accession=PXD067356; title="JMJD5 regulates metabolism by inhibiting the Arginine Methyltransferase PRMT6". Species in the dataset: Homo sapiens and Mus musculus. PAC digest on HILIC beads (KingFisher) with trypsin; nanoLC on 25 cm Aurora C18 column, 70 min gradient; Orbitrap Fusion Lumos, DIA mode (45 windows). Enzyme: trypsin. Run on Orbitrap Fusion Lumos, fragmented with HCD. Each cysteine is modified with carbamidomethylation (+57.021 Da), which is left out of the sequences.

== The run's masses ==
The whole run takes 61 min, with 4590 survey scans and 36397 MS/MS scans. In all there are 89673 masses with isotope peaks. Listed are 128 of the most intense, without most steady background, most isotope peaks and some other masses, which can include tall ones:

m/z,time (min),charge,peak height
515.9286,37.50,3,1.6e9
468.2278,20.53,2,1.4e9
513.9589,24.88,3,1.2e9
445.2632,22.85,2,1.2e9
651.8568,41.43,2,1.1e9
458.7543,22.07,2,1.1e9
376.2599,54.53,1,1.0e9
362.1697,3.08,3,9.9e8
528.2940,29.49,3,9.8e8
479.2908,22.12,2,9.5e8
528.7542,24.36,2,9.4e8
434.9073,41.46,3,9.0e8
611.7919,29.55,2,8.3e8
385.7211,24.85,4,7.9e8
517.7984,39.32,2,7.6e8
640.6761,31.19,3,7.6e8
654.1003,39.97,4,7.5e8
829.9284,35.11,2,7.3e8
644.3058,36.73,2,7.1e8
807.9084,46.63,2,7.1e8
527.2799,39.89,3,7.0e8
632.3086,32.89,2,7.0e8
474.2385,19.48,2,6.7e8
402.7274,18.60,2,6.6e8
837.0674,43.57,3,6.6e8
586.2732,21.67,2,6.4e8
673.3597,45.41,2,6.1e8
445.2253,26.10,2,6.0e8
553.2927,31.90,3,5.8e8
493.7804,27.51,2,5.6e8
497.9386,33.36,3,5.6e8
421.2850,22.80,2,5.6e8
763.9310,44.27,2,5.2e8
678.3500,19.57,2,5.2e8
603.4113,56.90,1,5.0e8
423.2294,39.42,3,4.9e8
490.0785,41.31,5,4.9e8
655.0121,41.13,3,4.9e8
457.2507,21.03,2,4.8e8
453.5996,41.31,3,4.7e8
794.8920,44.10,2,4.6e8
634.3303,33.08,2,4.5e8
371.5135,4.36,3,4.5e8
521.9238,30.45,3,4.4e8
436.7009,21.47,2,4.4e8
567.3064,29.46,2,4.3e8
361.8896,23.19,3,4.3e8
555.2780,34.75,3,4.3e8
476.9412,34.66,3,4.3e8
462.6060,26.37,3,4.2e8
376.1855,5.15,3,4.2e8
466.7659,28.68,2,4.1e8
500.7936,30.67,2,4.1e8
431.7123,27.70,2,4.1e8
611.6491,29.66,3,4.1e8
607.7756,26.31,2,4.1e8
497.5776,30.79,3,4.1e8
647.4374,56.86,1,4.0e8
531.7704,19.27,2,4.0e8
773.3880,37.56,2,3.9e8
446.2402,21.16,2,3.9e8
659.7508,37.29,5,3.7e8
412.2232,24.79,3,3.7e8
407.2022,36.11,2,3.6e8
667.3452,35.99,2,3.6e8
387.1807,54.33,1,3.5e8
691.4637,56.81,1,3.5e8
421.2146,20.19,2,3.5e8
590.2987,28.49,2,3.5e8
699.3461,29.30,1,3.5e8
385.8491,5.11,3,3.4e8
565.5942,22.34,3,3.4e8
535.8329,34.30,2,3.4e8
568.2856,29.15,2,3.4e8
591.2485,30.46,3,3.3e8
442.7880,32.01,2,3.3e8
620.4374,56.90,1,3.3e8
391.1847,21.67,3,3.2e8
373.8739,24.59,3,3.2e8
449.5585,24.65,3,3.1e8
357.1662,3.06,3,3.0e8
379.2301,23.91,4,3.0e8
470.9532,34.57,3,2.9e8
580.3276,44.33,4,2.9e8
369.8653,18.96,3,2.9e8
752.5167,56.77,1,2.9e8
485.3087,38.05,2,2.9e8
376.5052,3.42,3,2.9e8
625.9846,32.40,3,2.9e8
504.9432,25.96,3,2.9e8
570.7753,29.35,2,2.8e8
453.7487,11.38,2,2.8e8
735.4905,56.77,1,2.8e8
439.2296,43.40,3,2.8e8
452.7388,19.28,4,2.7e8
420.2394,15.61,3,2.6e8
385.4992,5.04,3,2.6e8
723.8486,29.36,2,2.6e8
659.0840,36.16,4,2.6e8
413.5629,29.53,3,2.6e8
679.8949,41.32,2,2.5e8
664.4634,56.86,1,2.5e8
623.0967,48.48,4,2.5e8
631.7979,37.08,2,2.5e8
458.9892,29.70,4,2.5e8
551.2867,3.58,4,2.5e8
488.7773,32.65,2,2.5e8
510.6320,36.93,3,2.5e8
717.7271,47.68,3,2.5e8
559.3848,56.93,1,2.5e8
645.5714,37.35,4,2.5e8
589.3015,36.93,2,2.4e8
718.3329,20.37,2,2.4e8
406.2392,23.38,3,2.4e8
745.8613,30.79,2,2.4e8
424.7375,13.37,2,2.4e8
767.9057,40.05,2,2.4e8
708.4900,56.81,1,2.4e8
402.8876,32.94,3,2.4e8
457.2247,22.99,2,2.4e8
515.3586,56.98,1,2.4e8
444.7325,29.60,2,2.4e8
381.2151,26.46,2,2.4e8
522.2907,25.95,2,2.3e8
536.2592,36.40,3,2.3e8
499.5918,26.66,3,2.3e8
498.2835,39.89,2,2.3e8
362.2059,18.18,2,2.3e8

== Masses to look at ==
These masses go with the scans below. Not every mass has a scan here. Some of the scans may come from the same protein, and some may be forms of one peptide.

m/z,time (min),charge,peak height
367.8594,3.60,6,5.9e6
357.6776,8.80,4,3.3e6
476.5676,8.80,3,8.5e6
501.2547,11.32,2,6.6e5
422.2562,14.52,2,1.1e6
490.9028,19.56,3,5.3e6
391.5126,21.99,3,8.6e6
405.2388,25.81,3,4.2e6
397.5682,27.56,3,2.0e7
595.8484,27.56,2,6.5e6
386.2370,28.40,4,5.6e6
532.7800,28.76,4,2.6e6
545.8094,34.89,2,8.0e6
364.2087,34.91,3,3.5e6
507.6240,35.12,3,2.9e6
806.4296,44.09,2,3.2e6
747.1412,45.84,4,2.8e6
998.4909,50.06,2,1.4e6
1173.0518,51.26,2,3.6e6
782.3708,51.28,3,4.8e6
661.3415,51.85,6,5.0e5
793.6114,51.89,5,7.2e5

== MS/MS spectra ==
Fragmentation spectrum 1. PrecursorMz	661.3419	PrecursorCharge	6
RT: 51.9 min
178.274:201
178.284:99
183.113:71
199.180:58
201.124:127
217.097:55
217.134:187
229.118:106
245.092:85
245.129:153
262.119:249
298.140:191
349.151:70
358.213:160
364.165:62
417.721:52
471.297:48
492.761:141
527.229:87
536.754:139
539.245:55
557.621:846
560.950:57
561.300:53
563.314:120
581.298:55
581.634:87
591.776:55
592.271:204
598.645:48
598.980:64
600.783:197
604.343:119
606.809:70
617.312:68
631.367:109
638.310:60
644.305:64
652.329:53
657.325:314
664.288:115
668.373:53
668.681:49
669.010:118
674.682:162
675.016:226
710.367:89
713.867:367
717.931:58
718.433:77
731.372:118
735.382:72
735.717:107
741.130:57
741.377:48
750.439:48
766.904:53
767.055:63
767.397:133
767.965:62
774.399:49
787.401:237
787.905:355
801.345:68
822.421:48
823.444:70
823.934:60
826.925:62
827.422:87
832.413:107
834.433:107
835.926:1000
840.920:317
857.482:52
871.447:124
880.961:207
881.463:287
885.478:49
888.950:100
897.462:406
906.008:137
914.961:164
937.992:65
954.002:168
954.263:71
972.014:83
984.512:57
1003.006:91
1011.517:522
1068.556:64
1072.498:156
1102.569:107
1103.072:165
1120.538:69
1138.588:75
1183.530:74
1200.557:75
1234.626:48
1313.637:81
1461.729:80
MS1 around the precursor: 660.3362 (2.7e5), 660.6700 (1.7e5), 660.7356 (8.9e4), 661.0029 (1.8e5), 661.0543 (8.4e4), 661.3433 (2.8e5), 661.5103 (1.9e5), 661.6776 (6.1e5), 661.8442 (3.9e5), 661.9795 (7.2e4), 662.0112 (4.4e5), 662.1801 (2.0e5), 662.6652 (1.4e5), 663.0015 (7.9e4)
Candidates:
1. FNSVIPVRSGHEDLELLDLSAPFLIQGTIHHYGCK	firm
Ions assigned: 183.11 internal LS-H2O | 201.12 internal LS | 217.13 internal PF-CO | 229.12 internal DL | 245.09 b2-NH3 | 245.13 internal PF | 262.12 b2 | 349.15 b3 | 358.21 internal PFL | 364.17 y3 | 471.30 internal PFLI | 527.23 y4 | 536.75 y9^2 | 557.62 y14^3 | 560.95 b15^3 | 561.30 b5 | 581.30 y15^3 | 581.63 y15^3+i | 591.78 y10-H2O^2 | 592.27 y10-NH3^2 | 598.65 b16^3 | 598.98 b16^3+i | 600.78 y10^2 | 657.33 y11^2 | 664.29 y5 | 674.68 b18^3 | 675.02 b18^3+i | 713.87 y12^2 | 767.40 b14-H2O^2 | 787.40 y13^2 | 787.91 y13^2+i | 801.35 y6 | 826.93 y14-H2O^2 | 827.42 y14-NH3^2 | 832.41 b15-NH3^2 | 835.93 y14^2 | 840.92 b15^2 | 871.45 y15^2 | 888.95 b16-NH3^2 | 897.46 b16^2 | 914.96 y16^2 | 954.00 b17^2 | 1003.01 b18-NH3^2 | 1011.52 b18^2 | 1072.50 y9 | 1102.57 y29^3 | 1103.07 b20-NH3^2 | 1138.59 b21-NH3^2 | 1183.53 y10-NH3 | 1200.56 y10 | 1313.64 y11

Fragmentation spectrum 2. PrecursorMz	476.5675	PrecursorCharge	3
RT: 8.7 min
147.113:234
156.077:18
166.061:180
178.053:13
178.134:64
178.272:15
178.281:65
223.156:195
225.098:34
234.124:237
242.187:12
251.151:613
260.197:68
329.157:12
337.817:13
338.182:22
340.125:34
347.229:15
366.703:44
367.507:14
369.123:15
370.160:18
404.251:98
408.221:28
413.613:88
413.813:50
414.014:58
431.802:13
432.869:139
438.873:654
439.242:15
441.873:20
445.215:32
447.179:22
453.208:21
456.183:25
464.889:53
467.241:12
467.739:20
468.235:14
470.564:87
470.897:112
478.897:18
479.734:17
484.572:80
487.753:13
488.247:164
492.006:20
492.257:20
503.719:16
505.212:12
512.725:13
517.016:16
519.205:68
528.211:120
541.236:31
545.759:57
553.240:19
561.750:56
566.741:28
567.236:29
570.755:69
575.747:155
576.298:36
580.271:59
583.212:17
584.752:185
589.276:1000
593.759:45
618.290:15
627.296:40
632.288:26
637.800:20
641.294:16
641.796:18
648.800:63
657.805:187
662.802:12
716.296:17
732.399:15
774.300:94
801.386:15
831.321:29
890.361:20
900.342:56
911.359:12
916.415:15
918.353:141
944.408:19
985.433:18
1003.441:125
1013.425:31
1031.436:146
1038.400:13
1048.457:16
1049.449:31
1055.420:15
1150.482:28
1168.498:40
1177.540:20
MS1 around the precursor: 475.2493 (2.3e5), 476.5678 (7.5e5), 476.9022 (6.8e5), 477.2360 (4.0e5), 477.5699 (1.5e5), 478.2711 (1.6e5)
Candidates:
1. LHSDQDRGDGSLK	firm
Ions assigned: 147.11 y1 | 223.16 a2 | 225.10 internal HS | 242.19 y2-H2O | 251.15 b2 | 260.20 y2 | 329.16 internal DRG | 338.18 b3 | 340.13 internal HSD | 347.23 y3 | 366.70 y7^2 | 404.25 y4 | 438.87 y12^3 | 453.21 b4 | 470.56 prec-H2O^3 | 470.90 prec-H2O^3+i | 479.73 y9-NH3^2 | 488.25 y9^2 | 503.72 b9-H2O^2 | 512.73 b9^2 | 541.24 b10^2 | 545.76 y10^2 | 575.75 b11-H2O^2 | 576.30 y6 | 580.27 y11-H2O^2 | 584.75 b11^2 | 589.28 y11^2 | 632.29 b12-H2O^2 | 641.29 b12^2 | 641.80 b12^2+i | 648.80 y12-H2O^2 | 657.81 y12^2 | 732.40 y7 | 1150.48 b11-H2O | 1168.50 b11 | 1177.54 y11

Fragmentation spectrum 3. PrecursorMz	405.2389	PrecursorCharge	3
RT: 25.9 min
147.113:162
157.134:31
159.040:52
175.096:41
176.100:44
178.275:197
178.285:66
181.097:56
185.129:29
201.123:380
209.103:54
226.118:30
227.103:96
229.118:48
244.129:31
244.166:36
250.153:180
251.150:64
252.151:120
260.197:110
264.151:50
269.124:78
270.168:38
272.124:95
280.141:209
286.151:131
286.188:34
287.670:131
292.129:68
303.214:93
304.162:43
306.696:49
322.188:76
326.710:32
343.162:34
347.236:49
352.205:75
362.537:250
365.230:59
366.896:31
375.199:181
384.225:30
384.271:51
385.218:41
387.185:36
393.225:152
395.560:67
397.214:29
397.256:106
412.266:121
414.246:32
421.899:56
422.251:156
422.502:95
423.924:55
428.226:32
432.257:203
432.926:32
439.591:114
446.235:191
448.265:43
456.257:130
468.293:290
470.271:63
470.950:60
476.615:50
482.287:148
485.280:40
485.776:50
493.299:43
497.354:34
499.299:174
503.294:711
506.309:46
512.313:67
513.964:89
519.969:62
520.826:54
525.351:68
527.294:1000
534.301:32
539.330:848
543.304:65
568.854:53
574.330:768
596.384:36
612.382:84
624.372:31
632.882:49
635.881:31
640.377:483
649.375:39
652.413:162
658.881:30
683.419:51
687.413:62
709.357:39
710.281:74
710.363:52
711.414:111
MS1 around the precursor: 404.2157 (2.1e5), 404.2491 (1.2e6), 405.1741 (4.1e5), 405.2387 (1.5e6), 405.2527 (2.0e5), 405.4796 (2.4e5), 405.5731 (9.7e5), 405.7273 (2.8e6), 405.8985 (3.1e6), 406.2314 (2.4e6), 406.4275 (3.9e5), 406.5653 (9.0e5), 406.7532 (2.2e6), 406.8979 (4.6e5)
Candidates:
1. DIRAALAAERK	firm
Ions assigned: 147.11 y1 | 157.13 internal AL-CO | 185.13 internal AL | 201.12 a2 | 229.12 b2 | 252.15 y4^2 | 264.15 b5^2 | 272.12 internal AAE | 286.15 internal ER | 286.19 y2-NH3 | 287.67 y5^2 | 303.21 y2 | 366.90 y10^3 | 385.22 b3 | 412.27 internal IRAA | 414.25 y3-H2O | 428.23 internal AAER | 432.26 y3 | 456.26 b4 | 485.28 y4-H2O | 493.30 y9^2 | 499.30 a5 | 503.29 y4 | 527.29 b5 | 534.30 b10^2 | 574.33 y5 | 612.38 a6 | 640.38 b6 | 683.42 a7 | 687.41 y6 | 711.41 b7

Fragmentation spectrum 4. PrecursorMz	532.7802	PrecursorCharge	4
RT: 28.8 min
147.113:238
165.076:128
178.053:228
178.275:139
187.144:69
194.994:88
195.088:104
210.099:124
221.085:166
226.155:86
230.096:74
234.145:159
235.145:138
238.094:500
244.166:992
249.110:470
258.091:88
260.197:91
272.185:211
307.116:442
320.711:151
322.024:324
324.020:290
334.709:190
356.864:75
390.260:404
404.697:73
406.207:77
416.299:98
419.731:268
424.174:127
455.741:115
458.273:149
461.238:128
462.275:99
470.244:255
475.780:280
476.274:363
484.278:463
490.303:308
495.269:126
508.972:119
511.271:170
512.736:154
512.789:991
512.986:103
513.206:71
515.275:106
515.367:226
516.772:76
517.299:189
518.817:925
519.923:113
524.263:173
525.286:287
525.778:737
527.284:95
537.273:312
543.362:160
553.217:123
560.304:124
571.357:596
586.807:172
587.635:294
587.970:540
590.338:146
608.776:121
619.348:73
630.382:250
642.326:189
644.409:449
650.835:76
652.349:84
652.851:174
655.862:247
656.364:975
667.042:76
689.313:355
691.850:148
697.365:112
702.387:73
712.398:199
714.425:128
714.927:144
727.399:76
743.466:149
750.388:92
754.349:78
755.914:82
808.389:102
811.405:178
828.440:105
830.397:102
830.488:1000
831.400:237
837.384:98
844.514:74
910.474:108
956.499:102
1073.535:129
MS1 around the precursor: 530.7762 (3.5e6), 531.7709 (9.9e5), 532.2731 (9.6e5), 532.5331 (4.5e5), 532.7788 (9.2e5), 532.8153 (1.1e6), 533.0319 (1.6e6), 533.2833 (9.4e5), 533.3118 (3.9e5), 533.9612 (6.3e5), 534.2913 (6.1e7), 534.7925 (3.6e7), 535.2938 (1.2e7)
Candidates:
1. LTRSLPCQVYVNHGENLK	firm
Ions assigned: 147.11 y1 | 187.14 a2 | 260.20 y2 | 334.71 b6^2 | 406.21 y7^2 | 455.74 y8^2 | 458.27 b4 | 470.24 b8-NH3^2 | 519.92 y13^3 | 537.27 y9^2 | 543.36 a5 | 560.30 y5 | 571.36 b5 | 586.81 y10^2 | 642.33 y11-NH3^2 | 650.84 y11^2 | 697.37 y6 | 811.41 y7 | 828.44 b7 | 910.47 y8 | 956.50 b8 | 1073.54 y9

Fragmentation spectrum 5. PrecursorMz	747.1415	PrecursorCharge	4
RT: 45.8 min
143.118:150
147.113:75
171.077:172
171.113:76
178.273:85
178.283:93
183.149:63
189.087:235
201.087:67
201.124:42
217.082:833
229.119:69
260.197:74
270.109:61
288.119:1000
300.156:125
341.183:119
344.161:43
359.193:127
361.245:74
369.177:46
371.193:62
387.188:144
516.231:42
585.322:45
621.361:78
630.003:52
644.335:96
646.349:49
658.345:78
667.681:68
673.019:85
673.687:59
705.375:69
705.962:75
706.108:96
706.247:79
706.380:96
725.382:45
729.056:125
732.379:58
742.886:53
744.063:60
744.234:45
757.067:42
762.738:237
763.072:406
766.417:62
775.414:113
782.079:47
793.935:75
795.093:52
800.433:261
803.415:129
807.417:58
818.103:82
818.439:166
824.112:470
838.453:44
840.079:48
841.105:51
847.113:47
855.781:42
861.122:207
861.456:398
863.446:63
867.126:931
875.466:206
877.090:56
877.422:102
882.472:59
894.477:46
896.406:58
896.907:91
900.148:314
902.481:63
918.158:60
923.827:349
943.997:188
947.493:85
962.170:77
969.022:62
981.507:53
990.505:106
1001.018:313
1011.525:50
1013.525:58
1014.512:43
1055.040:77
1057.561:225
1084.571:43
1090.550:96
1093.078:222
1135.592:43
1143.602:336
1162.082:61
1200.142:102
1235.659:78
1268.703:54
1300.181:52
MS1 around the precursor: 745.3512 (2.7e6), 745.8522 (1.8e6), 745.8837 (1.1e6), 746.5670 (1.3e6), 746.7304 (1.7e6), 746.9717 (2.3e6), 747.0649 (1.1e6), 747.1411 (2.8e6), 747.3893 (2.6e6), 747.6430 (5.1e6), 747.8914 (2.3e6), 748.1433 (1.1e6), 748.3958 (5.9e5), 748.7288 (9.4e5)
Candidates:
1. TDAVEALTALNHYQIRVPNGSNPYTLK	firm
Ions assigned: 143.12 internal AV-CO | 147.11 y1 | 171.11 internal AV | 189.09 a2 | 201.09 internal EA | 201.12 internal VE-CO | 217.08 b2 | 229.12 internal VE | 260.20 y2 | 270.11 b3-H2O | 288.12 b3 | 300.16 internal AVE | 359.19 a4 | 361.25 y3 | 369.18 b4-H2O | 371.19 internal AVEA | 387.19 b4 | 516.23 b5 | 621.36 y5 | 667.68 y17^3 | 705.38 y18^3 | 729.06 y19^3 | 742.89 prec-NH3^4 | 762.74 y20^3 | 763.07 y20^3+i | 793.94 y14^2 | 800.43 y21^3 | 824.11 y22^3 | 867.13 y23^3 | 875.47 y15^2 | 900.15 y24^3 | 923.83 y25^3 | 944.00 y16^2 | 962.17 y26^3 | 1001.02 y17^2 | 1057.56 y18^2 | 1084.57 y19-NH3^2 | 1090.55 y10 | 1093.08 y19^2 | 1143.60 y20^2 | 1200.14 y21^2 | 1235.66 y22^2 | 1300.18 y23^2

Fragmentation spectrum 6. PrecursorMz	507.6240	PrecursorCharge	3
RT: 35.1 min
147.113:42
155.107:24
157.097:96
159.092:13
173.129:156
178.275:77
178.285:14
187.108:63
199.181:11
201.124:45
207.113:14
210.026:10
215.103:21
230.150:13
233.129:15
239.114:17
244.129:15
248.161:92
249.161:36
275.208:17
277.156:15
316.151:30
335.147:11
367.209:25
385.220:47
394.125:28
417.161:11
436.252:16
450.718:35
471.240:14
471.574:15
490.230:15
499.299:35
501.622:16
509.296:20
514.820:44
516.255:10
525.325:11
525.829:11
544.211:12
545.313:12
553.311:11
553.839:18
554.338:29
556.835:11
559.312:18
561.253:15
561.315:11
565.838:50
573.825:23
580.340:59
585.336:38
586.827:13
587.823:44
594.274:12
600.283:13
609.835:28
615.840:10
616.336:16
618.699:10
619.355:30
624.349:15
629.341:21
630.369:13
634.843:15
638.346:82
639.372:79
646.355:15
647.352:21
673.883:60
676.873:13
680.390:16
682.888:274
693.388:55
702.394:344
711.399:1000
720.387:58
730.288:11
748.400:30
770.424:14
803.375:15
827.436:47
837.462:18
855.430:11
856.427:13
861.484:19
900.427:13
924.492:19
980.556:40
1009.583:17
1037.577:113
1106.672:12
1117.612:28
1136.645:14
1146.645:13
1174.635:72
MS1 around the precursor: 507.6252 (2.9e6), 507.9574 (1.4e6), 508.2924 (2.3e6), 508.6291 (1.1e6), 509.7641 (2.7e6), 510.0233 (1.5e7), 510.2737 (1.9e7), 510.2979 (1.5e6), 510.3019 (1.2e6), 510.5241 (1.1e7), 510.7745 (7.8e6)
Candidates:
1. VGSFLRIYSLHTK	firm
Ions assigned: 147.11 y1 | 157.10 b2 | 173.13 internal SL-CO | 201.12 internal SL | 230.15 y2-H2O | 239.11 internal HT | 244.13 b3 | 248.16 y2 | 249.16 internal IY-CO | 277.16 internal IY | 367.21 y3-H2O | 385.22 y3 | 501.62 prec-H2O^3 | 509.30 y8^2 | 556.84 y9-H2O^2 | 565.84 y9^2 | 585.34 y5 | 630.37 y10-H2O^2 | 639.37 y10^2 | 673.88 y11-H2O^2 | 682.89 y11^2 | 702.39 y12-H2O^2 | 711.40 y12^2 | 748.40 y6 | 861.48 y7 | 1136.65 b10

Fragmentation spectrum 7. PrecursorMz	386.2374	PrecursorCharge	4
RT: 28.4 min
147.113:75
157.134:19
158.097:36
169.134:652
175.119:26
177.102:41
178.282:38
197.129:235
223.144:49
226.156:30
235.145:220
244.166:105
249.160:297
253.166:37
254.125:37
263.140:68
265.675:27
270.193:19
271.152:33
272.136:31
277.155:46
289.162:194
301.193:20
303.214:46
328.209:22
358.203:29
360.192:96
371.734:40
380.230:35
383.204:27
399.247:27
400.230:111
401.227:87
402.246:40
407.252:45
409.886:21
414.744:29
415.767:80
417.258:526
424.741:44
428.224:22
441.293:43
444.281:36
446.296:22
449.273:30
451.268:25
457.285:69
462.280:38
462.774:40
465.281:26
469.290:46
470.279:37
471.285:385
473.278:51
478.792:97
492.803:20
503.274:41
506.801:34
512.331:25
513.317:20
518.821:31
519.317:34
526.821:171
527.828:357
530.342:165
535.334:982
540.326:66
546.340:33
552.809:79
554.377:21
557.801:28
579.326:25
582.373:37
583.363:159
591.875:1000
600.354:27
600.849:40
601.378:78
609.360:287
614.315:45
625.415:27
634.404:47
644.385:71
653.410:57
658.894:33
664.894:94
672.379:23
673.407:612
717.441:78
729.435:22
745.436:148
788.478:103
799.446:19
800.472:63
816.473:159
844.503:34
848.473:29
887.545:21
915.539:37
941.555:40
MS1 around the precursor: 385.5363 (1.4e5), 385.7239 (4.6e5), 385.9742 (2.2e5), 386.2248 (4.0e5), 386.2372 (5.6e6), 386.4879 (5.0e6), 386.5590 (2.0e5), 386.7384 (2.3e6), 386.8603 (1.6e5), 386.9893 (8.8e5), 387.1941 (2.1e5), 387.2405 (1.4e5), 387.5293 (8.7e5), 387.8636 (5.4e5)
Candidates: unknown

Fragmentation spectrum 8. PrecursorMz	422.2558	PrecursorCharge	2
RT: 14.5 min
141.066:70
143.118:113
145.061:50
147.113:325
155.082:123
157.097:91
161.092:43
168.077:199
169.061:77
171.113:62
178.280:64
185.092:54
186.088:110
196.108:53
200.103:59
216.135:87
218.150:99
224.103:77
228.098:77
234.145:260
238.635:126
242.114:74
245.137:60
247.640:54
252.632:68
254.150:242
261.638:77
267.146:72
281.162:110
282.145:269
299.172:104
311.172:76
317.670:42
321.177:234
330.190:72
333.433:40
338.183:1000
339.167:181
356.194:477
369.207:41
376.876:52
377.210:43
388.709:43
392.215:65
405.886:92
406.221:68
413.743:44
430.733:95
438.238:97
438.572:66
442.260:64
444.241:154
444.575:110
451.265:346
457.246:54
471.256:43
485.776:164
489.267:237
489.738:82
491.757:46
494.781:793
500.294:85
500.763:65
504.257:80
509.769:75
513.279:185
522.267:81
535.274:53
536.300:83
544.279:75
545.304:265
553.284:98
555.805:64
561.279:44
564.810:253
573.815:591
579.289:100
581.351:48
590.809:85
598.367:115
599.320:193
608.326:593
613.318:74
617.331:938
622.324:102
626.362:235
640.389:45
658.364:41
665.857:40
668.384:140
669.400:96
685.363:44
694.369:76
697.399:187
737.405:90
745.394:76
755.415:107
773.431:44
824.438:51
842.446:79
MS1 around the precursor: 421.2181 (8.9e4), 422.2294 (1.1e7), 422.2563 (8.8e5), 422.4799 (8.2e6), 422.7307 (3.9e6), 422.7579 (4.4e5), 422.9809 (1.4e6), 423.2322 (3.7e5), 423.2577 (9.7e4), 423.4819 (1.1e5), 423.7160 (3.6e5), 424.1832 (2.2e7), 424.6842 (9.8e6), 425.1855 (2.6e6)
Candidates: not identified
Some peaks fit a peptide that may have been co-isolated: QGLGPSGTSGARKPASSK [z=4] - 147.11 y1 | 186.09 b2 | 234.15 y2 | 299.17 b3 | 321.18 y3 | 356.19 b4 | 392.22 y4 | 489.27 y5

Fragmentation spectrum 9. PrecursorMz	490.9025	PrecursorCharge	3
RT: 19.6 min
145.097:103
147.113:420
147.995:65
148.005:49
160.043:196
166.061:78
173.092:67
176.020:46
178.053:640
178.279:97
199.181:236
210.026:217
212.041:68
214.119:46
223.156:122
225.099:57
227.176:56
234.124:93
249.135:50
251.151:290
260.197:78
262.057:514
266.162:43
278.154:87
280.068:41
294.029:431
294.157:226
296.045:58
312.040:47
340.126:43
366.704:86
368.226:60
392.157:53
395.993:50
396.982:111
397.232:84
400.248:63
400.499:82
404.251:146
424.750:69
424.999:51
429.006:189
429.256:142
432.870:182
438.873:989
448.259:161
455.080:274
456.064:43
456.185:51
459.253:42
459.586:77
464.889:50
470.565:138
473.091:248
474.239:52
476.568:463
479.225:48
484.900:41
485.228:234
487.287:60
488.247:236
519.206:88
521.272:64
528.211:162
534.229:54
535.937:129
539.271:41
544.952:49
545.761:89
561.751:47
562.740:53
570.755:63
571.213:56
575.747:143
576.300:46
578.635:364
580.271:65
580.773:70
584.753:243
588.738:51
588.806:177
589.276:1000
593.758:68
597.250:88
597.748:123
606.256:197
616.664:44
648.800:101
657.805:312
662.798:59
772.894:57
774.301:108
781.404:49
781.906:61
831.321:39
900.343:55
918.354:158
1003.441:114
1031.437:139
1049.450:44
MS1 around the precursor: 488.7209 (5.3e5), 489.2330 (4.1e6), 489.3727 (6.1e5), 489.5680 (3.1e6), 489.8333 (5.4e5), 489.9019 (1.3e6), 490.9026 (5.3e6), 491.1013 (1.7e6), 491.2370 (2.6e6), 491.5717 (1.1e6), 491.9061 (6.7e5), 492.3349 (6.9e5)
Against scan 2, the neutral mass is about 43.00 Da heavier. Recurring here: scan 2's y4, y6, y7^2, y9^2, y10^2, y11^2, y12^2 and y12^3. Shifted by that mass, divided by the ion's charge: that scan's b2 to 294.16, b9^2 to 534.23, b10^2 to 562.74, b11^2 to 606.26, b12^2 to 662.80.
Candidates:
1. [Carbamyl]-LHSDQDRGDGSLK	good
Ions assigned: 147.11 y1 | 260.20 y2 | 266.16 a2 | 294.16 b2 | 340.13 internal HSD | 366.70 y7^2 | 404.25 y4 | 438.87 y12^3 | 484.90 prec-H2O^3 | 485.23 prec-NH3^3 | 488.25 y9^2 | 534.23 b9^2 | 545.76 y10^2 | 562.74 b10^2 | 576.30 y6 | 580.27 y11-H2O^2 | 580.77 y11-H2O^2+i | 589.28 y11^2 | 597.25 b11-H2O^2 | 597.75 b11-NH3^2 | 606.26 b11^2 | 648.80 y12-H2O^2 | 657.81 y12^2 | 662.80 b12^2 | 1049.45 b9-H2O

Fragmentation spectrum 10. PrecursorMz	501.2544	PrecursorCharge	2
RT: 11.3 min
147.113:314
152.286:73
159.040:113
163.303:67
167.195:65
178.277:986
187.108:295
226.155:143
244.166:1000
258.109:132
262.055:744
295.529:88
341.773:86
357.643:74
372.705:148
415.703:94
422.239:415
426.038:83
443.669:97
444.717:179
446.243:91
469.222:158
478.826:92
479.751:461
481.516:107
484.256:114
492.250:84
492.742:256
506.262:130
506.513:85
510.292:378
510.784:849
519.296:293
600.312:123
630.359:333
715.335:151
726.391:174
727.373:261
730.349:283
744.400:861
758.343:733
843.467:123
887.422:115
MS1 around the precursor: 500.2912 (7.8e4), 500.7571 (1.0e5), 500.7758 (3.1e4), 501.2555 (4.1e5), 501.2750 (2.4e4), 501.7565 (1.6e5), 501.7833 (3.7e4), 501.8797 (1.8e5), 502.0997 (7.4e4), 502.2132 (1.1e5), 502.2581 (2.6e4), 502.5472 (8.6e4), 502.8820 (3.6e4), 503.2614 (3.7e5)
Candidates:
1. [Carbamyl]-DVNTREPK	good
Ions assigned: 147.11 y1 | 159.04 b1 | 226.16 y2-H2O | 244.17 y2 | 258.11 b2 | 372.71 y6^2 | 422.24 y7^2 | 492.25 prec-H2O^2 | 492.74 prec-NH3^2 | 630.36 y5 | 726.39 y6-H2O | 727.37 y6-NH3 | 730.35 a6 | 744.40 y6 | 758.34 b6 | 843.47 y7

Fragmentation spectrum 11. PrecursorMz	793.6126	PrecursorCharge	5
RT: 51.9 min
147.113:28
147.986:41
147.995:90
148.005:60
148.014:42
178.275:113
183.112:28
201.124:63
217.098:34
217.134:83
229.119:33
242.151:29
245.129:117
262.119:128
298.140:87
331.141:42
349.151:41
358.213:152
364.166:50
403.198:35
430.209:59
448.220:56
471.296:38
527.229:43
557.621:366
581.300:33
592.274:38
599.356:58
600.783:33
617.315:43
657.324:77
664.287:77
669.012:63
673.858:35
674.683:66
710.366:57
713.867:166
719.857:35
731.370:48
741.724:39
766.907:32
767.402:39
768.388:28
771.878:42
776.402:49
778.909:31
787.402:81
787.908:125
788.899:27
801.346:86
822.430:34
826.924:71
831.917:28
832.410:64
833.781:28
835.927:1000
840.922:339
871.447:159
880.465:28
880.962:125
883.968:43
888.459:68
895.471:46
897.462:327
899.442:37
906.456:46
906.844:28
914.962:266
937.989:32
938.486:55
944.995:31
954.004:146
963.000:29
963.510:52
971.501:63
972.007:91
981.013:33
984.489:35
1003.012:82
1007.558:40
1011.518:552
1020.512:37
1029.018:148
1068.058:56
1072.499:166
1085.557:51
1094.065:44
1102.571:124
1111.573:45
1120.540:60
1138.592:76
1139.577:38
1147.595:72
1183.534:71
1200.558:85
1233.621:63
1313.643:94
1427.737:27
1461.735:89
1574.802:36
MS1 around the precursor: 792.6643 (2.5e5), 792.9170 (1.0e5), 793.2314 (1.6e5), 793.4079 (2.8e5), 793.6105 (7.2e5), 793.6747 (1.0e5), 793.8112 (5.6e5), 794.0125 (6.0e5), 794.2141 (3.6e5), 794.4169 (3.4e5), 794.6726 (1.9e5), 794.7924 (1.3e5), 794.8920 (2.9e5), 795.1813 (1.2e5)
Candidates:
1. FNSVIPVRSGHEDLELLDLSAPFLIQGTIHHYGCK isolated at M+1	firm
Ions assigned: 147.11 y1 | 183.11 internal LS-H2O | 201.12 internal LS | 217.13 internal PF-CO | 229.12 internal DL | 242.15 internal IQ | 245.13 internal PF | 262.12 b2 | 331.14 b3-H2O | 349.15 b3 | 358.21 internal PFL | 364.17 y3 | 403.20 internal SAPF | 430.21 b4-H2O | 448.22 b4 | 471.30 internal PFLI | 527.23 y4 | 557.62 y14^3 | 581.30 y15^3 | 592.27 y10-NH3^2 | 599.36 internal PFLIQ | 600.78 y10^2 | 657.32 y11^2 | 664.29 y5 | 674.68 b18^3 | 713.87 y12^2 | 719.86 b13^2 | 767.40 b14-H2O^2 | 776.40 b14^2 | 787.40 y13^2 | 787.91 y13^2+i | 801.35 y6 | 826.92 y14-H2O^2 | 831.92 b15-H2O^2 | 832.41 b15-NH3^2 | 835.93 y14^2 | 840.92 b15^2 | 871.45 y15^2 | 888.46 b16-H2O^2 | 897.46 b16^2 | 906.46 y16-NH3^2 | 914.96 y16^2 | 945.00 b17-H2O^2 | 954.00 b17^2 | 963.00 y17-NH3^2 | 963.51 y17-NH3^2+i | 971.50 y17^2 | 972.01 y17^2+i | 1003.01 b18-NH3^2 | 1011.52 b18^2 | 1020.51 y18-NH3^2 | 1029.02 y18^2 | 1068.06 b19^2 | 1072.50 y9 | 1085.56 y19^2 | 1102.57 y29^3 | 1111.57 b20^2 | 1138.59 b21-NH3^2 | 1183.53 y10-NH3 | 1200.56 y10 | 1313.64 y11

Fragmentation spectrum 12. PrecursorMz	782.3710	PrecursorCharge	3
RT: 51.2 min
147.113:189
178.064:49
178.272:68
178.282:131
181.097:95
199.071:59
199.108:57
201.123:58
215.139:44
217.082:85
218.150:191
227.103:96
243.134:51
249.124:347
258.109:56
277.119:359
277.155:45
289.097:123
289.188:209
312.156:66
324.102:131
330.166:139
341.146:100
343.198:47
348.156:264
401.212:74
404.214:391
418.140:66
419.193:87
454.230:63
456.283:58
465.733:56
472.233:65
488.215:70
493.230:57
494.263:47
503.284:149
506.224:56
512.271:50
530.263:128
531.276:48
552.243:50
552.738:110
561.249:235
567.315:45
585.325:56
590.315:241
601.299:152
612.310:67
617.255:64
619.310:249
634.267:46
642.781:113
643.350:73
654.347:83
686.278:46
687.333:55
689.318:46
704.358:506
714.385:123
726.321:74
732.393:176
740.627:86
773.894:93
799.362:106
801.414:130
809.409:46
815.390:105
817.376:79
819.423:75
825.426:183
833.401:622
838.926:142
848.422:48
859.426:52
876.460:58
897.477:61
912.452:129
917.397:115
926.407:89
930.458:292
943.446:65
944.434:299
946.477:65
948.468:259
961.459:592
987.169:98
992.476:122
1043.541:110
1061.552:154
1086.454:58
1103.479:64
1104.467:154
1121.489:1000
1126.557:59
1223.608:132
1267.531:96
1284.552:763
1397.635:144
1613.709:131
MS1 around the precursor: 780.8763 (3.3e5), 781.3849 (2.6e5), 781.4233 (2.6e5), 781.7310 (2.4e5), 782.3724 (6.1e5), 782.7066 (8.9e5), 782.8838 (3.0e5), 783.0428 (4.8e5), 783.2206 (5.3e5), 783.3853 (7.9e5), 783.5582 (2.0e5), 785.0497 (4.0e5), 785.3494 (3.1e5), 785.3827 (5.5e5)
Candidates:
1. FEAASLLSELYCQENSVDAAK	firm
Ions assigned: 147.11 y1 | 199.07 internal SE-H2O | 201.12 y2-NH3 | 215.14 internal EL-CO | 217.08 internal SE | 218.15 y2 | 243.13 internal EL | 249.12 a2 | 258.11 internal QE | 277.12 b2 | 277.16 internal LY | 289.10 internal CQ | 289.19 y3 | 312.16 internal LSE-H2O | 324.10 internal YC | 330.17 internal LSE | 343.20 internal AASL | 348.16 b3 | 404.21 y4 | 418.14 internal CQE | 419.19 b4 | 472.23 y9-H2O^2 | 488.22 b5-H2O | 493.23 internal SELY | 503.28 y5 | 506.22 b5 | 552.24 y10-H2O^2 | 552.74 y10-NH3^2 | 561.25 y10^2 | 590.32 y6 | 601.30 b6-H2O | 619.31 b6 | 634.27 y11-NH3^2 | 642.78 y11^2 | 687.33 y7-NH3 | 704.36 y7 | 714.39 b7-H2O | 732.39 b7 | 801.41 b8-H2O | 815.39 y8-H2O | 819.42 b8 | 833.40 y8 | 930.46 b9-H2O | 943.45 y9-H2O | 944.43 y9-NH3 | 948.47 b9 | 961.46 y9 | 1043.54 b10-H2O | 1061.55 b10 | 1103.48 y10-H2O | 1104.47 y10-NH3 | 1121.49 y10 | 1267.53 y11-NH3 | 1284.55 y11 | 1397.64 y12 | 1613.71 y14

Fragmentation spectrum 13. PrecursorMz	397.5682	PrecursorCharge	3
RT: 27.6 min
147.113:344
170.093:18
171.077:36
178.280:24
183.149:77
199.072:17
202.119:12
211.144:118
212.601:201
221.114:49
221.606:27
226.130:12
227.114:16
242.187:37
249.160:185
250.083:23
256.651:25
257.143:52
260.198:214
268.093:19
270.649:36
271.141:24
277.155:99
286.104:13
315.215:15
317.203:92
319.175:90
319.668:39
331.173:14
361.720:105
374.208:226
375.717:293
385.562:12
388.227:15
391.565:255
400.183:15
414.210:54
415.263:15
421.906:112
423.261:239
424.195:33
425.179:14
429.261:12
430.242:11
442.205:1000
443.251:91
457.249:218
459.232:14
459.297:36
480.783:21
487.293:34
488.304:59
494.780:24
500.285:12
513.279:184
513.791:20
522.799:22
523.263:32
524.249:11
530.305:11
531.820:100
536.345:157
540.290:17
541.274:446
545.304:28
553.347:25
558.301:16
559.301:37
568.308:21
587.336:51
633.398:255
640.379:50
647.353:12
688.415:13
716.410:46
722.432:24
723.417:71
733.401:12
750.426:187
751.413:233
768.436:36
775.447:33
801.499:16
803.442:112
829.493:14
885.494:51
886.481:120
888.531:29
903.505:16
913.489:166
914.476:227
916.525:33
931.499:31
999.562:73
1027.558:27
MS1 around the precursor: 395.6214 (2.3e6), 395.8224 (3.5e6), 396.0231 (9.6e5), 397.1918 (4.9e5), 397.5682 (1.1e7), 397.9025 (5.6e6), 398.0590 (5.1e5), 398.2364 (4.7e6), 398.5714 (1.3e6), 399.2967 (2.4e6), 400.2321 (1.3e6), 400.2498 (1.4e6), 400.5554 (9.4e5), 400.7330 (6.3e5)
Candidates:
1. QSSRVPLYIK	firm
Ions assigned: 147.11 y1 | 183.15 internal PL-CO | 199.07 b2-NH3 | 211.14 internal PL | 221.11 b4-H2O^2 | 221.61 b4-NH3^2 | 242.19 y2-H2O | 249.16 internal LY-CO | 260.20 y2 | 270.65 b5-H2O^2 | 271.14 b5-NH3^2 | 277.16 internal LY | 286.10 b3-NH3 | 317.20 y5^2 | 319.18 b6-H2O^2 | 319.67 b6-NH3^2 | 331.17 internal SSR | 374.21 internal PLY | 375.72 b7-H2O^2 | 391.57 prec-H2O^3 | 423.26 y3 | 430.24 internal SSRV | 442.21 b4-NH3 | 457.25 b8-H2O^2 | 459.23 b4 | 487.29 internal PLYI | 488.30 y8^2 | 513.79 b9-H2O^2 | 522.80 b9^2 | 530.31 a5 | 531.82 y9^2 | 536.35 y4 | 540.29 b5-H2O | 541.27 b5-NH3 | 558.30 b5 | 633.40 y5 | 750.43 b7-H2O | 751.41 b7-NH3 | 768.44 b7 | 903.51 a8 | 913.49 b8-H2O | 914.48 b8-NH3 | 931.50 b8 | 1027.56 b9-NH3

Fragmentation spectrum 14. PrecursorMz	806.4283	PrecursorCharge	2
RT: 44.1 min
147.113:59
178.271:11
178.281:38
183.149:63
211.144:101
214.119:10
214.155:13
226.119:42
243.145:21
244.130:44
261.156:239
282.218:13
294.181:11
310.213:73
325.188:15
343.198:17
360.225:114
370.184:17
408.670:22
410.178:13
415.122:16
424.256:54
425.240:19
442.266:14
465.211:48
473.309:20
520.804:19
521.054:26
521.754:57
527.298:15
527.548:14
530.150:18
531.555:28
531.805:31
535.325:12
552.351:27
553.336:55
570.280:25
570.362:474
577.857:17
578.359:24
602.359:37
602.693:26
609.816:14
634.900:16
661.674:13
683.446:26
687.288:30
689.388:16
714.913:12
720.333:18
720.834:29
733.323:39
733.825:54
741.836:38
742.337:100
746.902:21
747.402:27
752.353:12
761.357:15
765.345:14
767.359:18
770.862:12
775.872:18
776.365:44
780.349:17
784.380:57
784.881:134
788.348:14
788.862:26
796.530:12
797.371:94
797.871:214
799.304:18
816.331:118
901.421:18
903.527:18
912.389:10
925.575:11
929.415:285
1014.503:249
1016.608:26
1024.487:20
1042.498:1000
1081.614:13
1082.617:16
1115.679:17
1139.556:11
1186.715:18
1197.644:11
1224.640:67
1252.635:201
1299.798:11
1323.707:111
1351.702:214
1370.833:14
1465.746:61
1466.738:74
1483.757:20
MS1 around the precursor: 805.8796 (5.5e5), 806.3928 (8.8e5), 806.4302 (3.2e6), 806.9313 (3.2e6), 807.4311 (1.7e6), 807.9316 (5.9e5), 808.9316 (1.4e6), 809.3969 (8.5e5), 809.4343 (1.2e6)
Candidates:
1. [Acetyl]-GNRGMEELIPLVNK	firm
Ions assigned: 147.11 y1 | 183.15 internal IP-CO | 211.14 internal IP | 214.12 internal VN | 243.15 y2-H2O | 244.13 y2-NH3 | 261.16 y2 | 310.21 internal PLV | 343.20 y3-NH3 | 360.23 y3 | 370.18 b3 | 408.67 b7^2 | 410.18 b4-NH3 | 424.26 internal PLVN | 465.21 b8^2 | 473.31 y4 | 521.75 b9^2 | 553.34 y5-NH3 | 570.28 b10^2 | 570.36 y5 | 683.45 y6 | 687.29 b6 | 796.53 y7 | 799.30 b7-NH3 | 816.33 b7 | 901.42 a8 | 912.39 b8-NH3 | 925.58 y8 | 929.42 b8 | 1014.50 a9 | 1024.49 b9-H2O | 1042.50 b9 | 1139.56 b10 | 1224.64 a11 | 1252.64 b11 | 1323.71 a12 | 1351.70 b12 | 1465.75 b13 | 1466.74 b13+i

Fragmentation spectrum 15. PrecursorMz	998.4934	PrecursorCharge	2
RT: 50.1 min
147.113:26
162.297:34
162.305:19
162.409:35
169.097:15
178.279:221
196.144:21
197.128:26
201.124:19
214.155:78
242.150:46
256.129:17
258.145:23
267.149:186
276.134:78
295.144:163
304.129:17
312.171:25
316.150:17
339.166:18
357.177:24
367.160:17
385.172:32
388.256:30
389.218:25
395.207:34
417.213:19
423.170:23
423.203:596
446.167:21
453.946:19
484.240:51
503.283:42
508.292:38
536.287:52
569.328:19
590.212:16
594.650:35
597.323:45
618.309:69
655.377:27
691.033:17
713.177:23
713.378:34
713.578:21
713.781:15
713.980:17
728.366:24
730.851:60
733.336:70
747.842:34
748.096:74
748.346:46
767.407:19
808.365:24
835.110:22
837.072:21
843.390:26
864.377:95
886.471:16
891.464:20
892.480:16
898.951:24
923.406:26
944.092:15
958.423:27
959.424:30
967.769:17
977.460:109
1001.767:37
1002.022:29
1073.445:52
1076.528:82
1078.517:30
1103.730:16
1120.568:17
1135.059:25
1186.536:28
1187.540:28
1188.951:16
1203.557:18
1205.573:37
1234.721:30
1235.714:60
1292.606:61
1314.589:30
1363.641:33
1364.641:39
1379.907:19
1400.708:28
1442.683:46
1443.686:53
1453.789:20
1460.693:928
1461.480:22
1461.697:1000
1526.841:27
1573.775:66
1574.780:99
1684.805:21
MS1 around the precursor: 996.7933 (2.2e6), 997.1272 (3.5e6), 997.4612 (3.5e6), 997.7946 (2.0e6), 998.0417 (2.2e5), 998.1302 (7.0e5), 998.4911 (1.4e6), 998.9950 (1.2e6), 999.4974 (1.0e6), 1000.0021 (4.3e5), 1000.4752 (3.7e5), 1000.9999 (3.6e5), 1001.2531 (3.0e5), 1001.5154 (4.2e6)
Candidates:
1. FFQIPASEVLMDDDLQK	firm
Ions assigned: 147.11 y1 | 169.10 internal PA | 214.16 internal QI-CO | 242.15 internal QI | 256.13 internal PAS | 258.15 y2-NH3 | 267.15 a2 | 276.13 internal FQ | 295.14 b2 | 316.15 internal SEV | 357.18 internal DLQ | 385.17 internal PASE | 388.26 y3 | 389.22 internal FQI | 395.21 a3 | 423.20 b3 | 484.24 internal PASEV | 503.28 y4 | 508.29 a4 | 536.29 b4 | 597.32 internal PASEVL | 618.31 y5 | 730.85 y13^2 | 733.34 y6 | 864.38 y7 | 977.46 y8 | 1076.53 y9 | 1205.57 y10 | 1292.61 y11 | 1363.64 y12 | 1364.64 y12+i | 1442.68 y13-H2O | 1443.69 y13-H2O+i | 1460.69 y13 | 1461.70 y13+i | 1573.78 y14 | 1574.78 y14+i | 1684.81 y15-NH3

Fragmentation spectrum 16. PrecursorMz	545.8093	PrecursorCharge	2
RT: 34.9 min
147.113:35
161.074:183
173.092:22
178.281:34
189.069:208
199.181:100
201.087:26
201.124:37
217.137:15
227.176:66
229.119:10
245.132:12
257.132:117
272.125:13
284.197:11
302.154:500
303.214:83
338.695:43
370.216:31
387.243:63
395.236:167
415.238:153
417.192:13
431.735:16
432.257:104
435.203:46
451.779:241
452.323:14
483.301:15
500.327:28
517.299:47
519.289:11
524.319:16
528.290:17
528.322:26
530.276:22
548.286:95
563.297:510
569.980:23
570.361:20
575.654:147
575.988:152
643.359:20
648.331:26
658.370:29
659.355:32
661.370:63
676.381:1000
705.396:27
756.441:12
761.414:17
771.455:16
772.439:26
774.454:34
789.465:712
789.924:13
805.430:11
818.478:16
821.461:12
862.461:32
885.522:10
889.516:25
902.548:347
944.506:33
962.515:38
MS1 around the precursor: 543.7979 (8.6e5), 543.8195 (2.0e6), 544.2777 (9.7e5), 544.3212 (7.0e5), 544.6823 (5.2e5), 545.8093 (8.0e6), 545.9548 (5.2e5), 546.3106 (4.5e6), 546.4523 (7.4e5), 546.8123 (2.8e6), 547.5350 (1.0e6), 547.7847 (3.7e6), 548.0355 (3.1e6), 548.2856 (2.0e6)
Candidates:
1. GMLLLMERK	firm
Ions assigned: 147.11 y1 | 161.07 a2 | 189.07 b2 | 199.18 internal LL-CO | 217.14 internal ML-CO | 227.18 internal LL | 245.13 internal ML | 302.15 b3 | 303.21 y2 | 338.70 y5^2 | 387.24 a4 | 395.24 y6^2 | 415.24 b4 | 417.19 internal MER | 432.26 y3 | 451.78 y7^2 | 500.33 a5 | 517.30 y8^2 | 528.32 b5 | 530.28 internal LMER | 563.30 y4 | 658.37 y5-H2O | 676.38 y5 | 771.46 y6-H2O | 772.44 y6-NH3 | 789.47 y6 | 885.52 y7-NH3 | 902.55 y7 | 944.51 b8
Probably co-isolated: AEAISLQMVK [z=2] - 201.09 b2 | 272.13 b3 | 705.40 y6 | 818.48 y7 | 889.52 y8

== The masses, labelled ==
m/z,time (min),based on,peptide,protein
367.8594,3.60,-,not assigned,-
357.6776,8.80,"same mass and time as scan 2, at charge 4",LHSDQDRGDGSLK,CDH6
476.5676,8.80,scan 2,LHSDQDRGDGSLK,CDH6
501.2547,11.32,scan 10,[Carbamyl]-DVNTREPK,PPP6C
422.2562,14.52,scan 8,not assigned,-
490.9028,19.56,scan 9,[Carbamyl]-LHSDQDRGDGSLK,CDH6
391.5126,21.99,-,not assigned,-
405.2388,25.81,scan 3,DIRAALAAERK,DNM2
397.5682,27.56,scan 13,QSSRVPLYIK,CDH6
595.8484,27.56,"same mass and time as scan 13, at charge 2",QSSRVPLYIK,CDH6
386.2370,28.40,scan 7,not assigned,-
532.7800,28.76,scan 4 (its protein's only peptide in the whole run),LTRSLPCQVYVNHGENLK,MED25 (rests on one peptide)
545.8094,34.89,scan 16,GMLLLMERK,MAU2
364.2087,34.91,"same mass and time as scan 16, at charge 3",GMLLLMERK,MAU2
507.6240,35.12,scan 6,VGSFLRIYSLHTK,POT1
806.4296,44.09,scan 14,[Acetyl]-GNRGMEELIPLVNK,DNM2
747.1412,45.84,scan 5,TDAVEALTALNHYQIRVPNGSNPYTLK,HNRNPLL
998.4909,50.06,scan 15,FFQIPASEVLMDDDLQK,POT1
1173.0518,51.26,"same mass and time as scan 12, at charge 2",FEAASLLSELYCQENSVDAAK,MAU2
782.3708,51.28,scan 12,FEAASLLSELYCQENSVDAAK,MAU2
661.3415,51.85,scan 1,FNSVIPVRSGHEDLELLDLSAPFLIQGTIHHYGCK,POT1
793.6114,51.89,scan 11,FNSVIPVRSGHEDLELLDLSAPFLIQGTIHHYGCK isolated at M+1,POT1

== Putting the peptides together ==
- Scans 1, 6, 11 and 15: 3 peptides of Protection of telomeres protein 1 (POT1, Q9NUX5). These scans cover residues 235-247, 470-504 and 565-581 of its 634 residues.
- Scans 2, 9 and 13: 2 peptides of Cadherin-6 (CDH6, P55285). These scans cover residues 77-89 and 468-477 of its 790 residues.
- Scans 3 and 14: 2 peptides of Dynamin-2 (DNM2, P50570). These scans cover residues 2-15 and 247-257 of its 870 residues.
- Scans 12 and 16: 2 peptides of MAU2 chromatid cohesion factor homolog (MAU2, Q9Y6X3). These scans cover residues 107-127 and 192-200 of its 613 residues.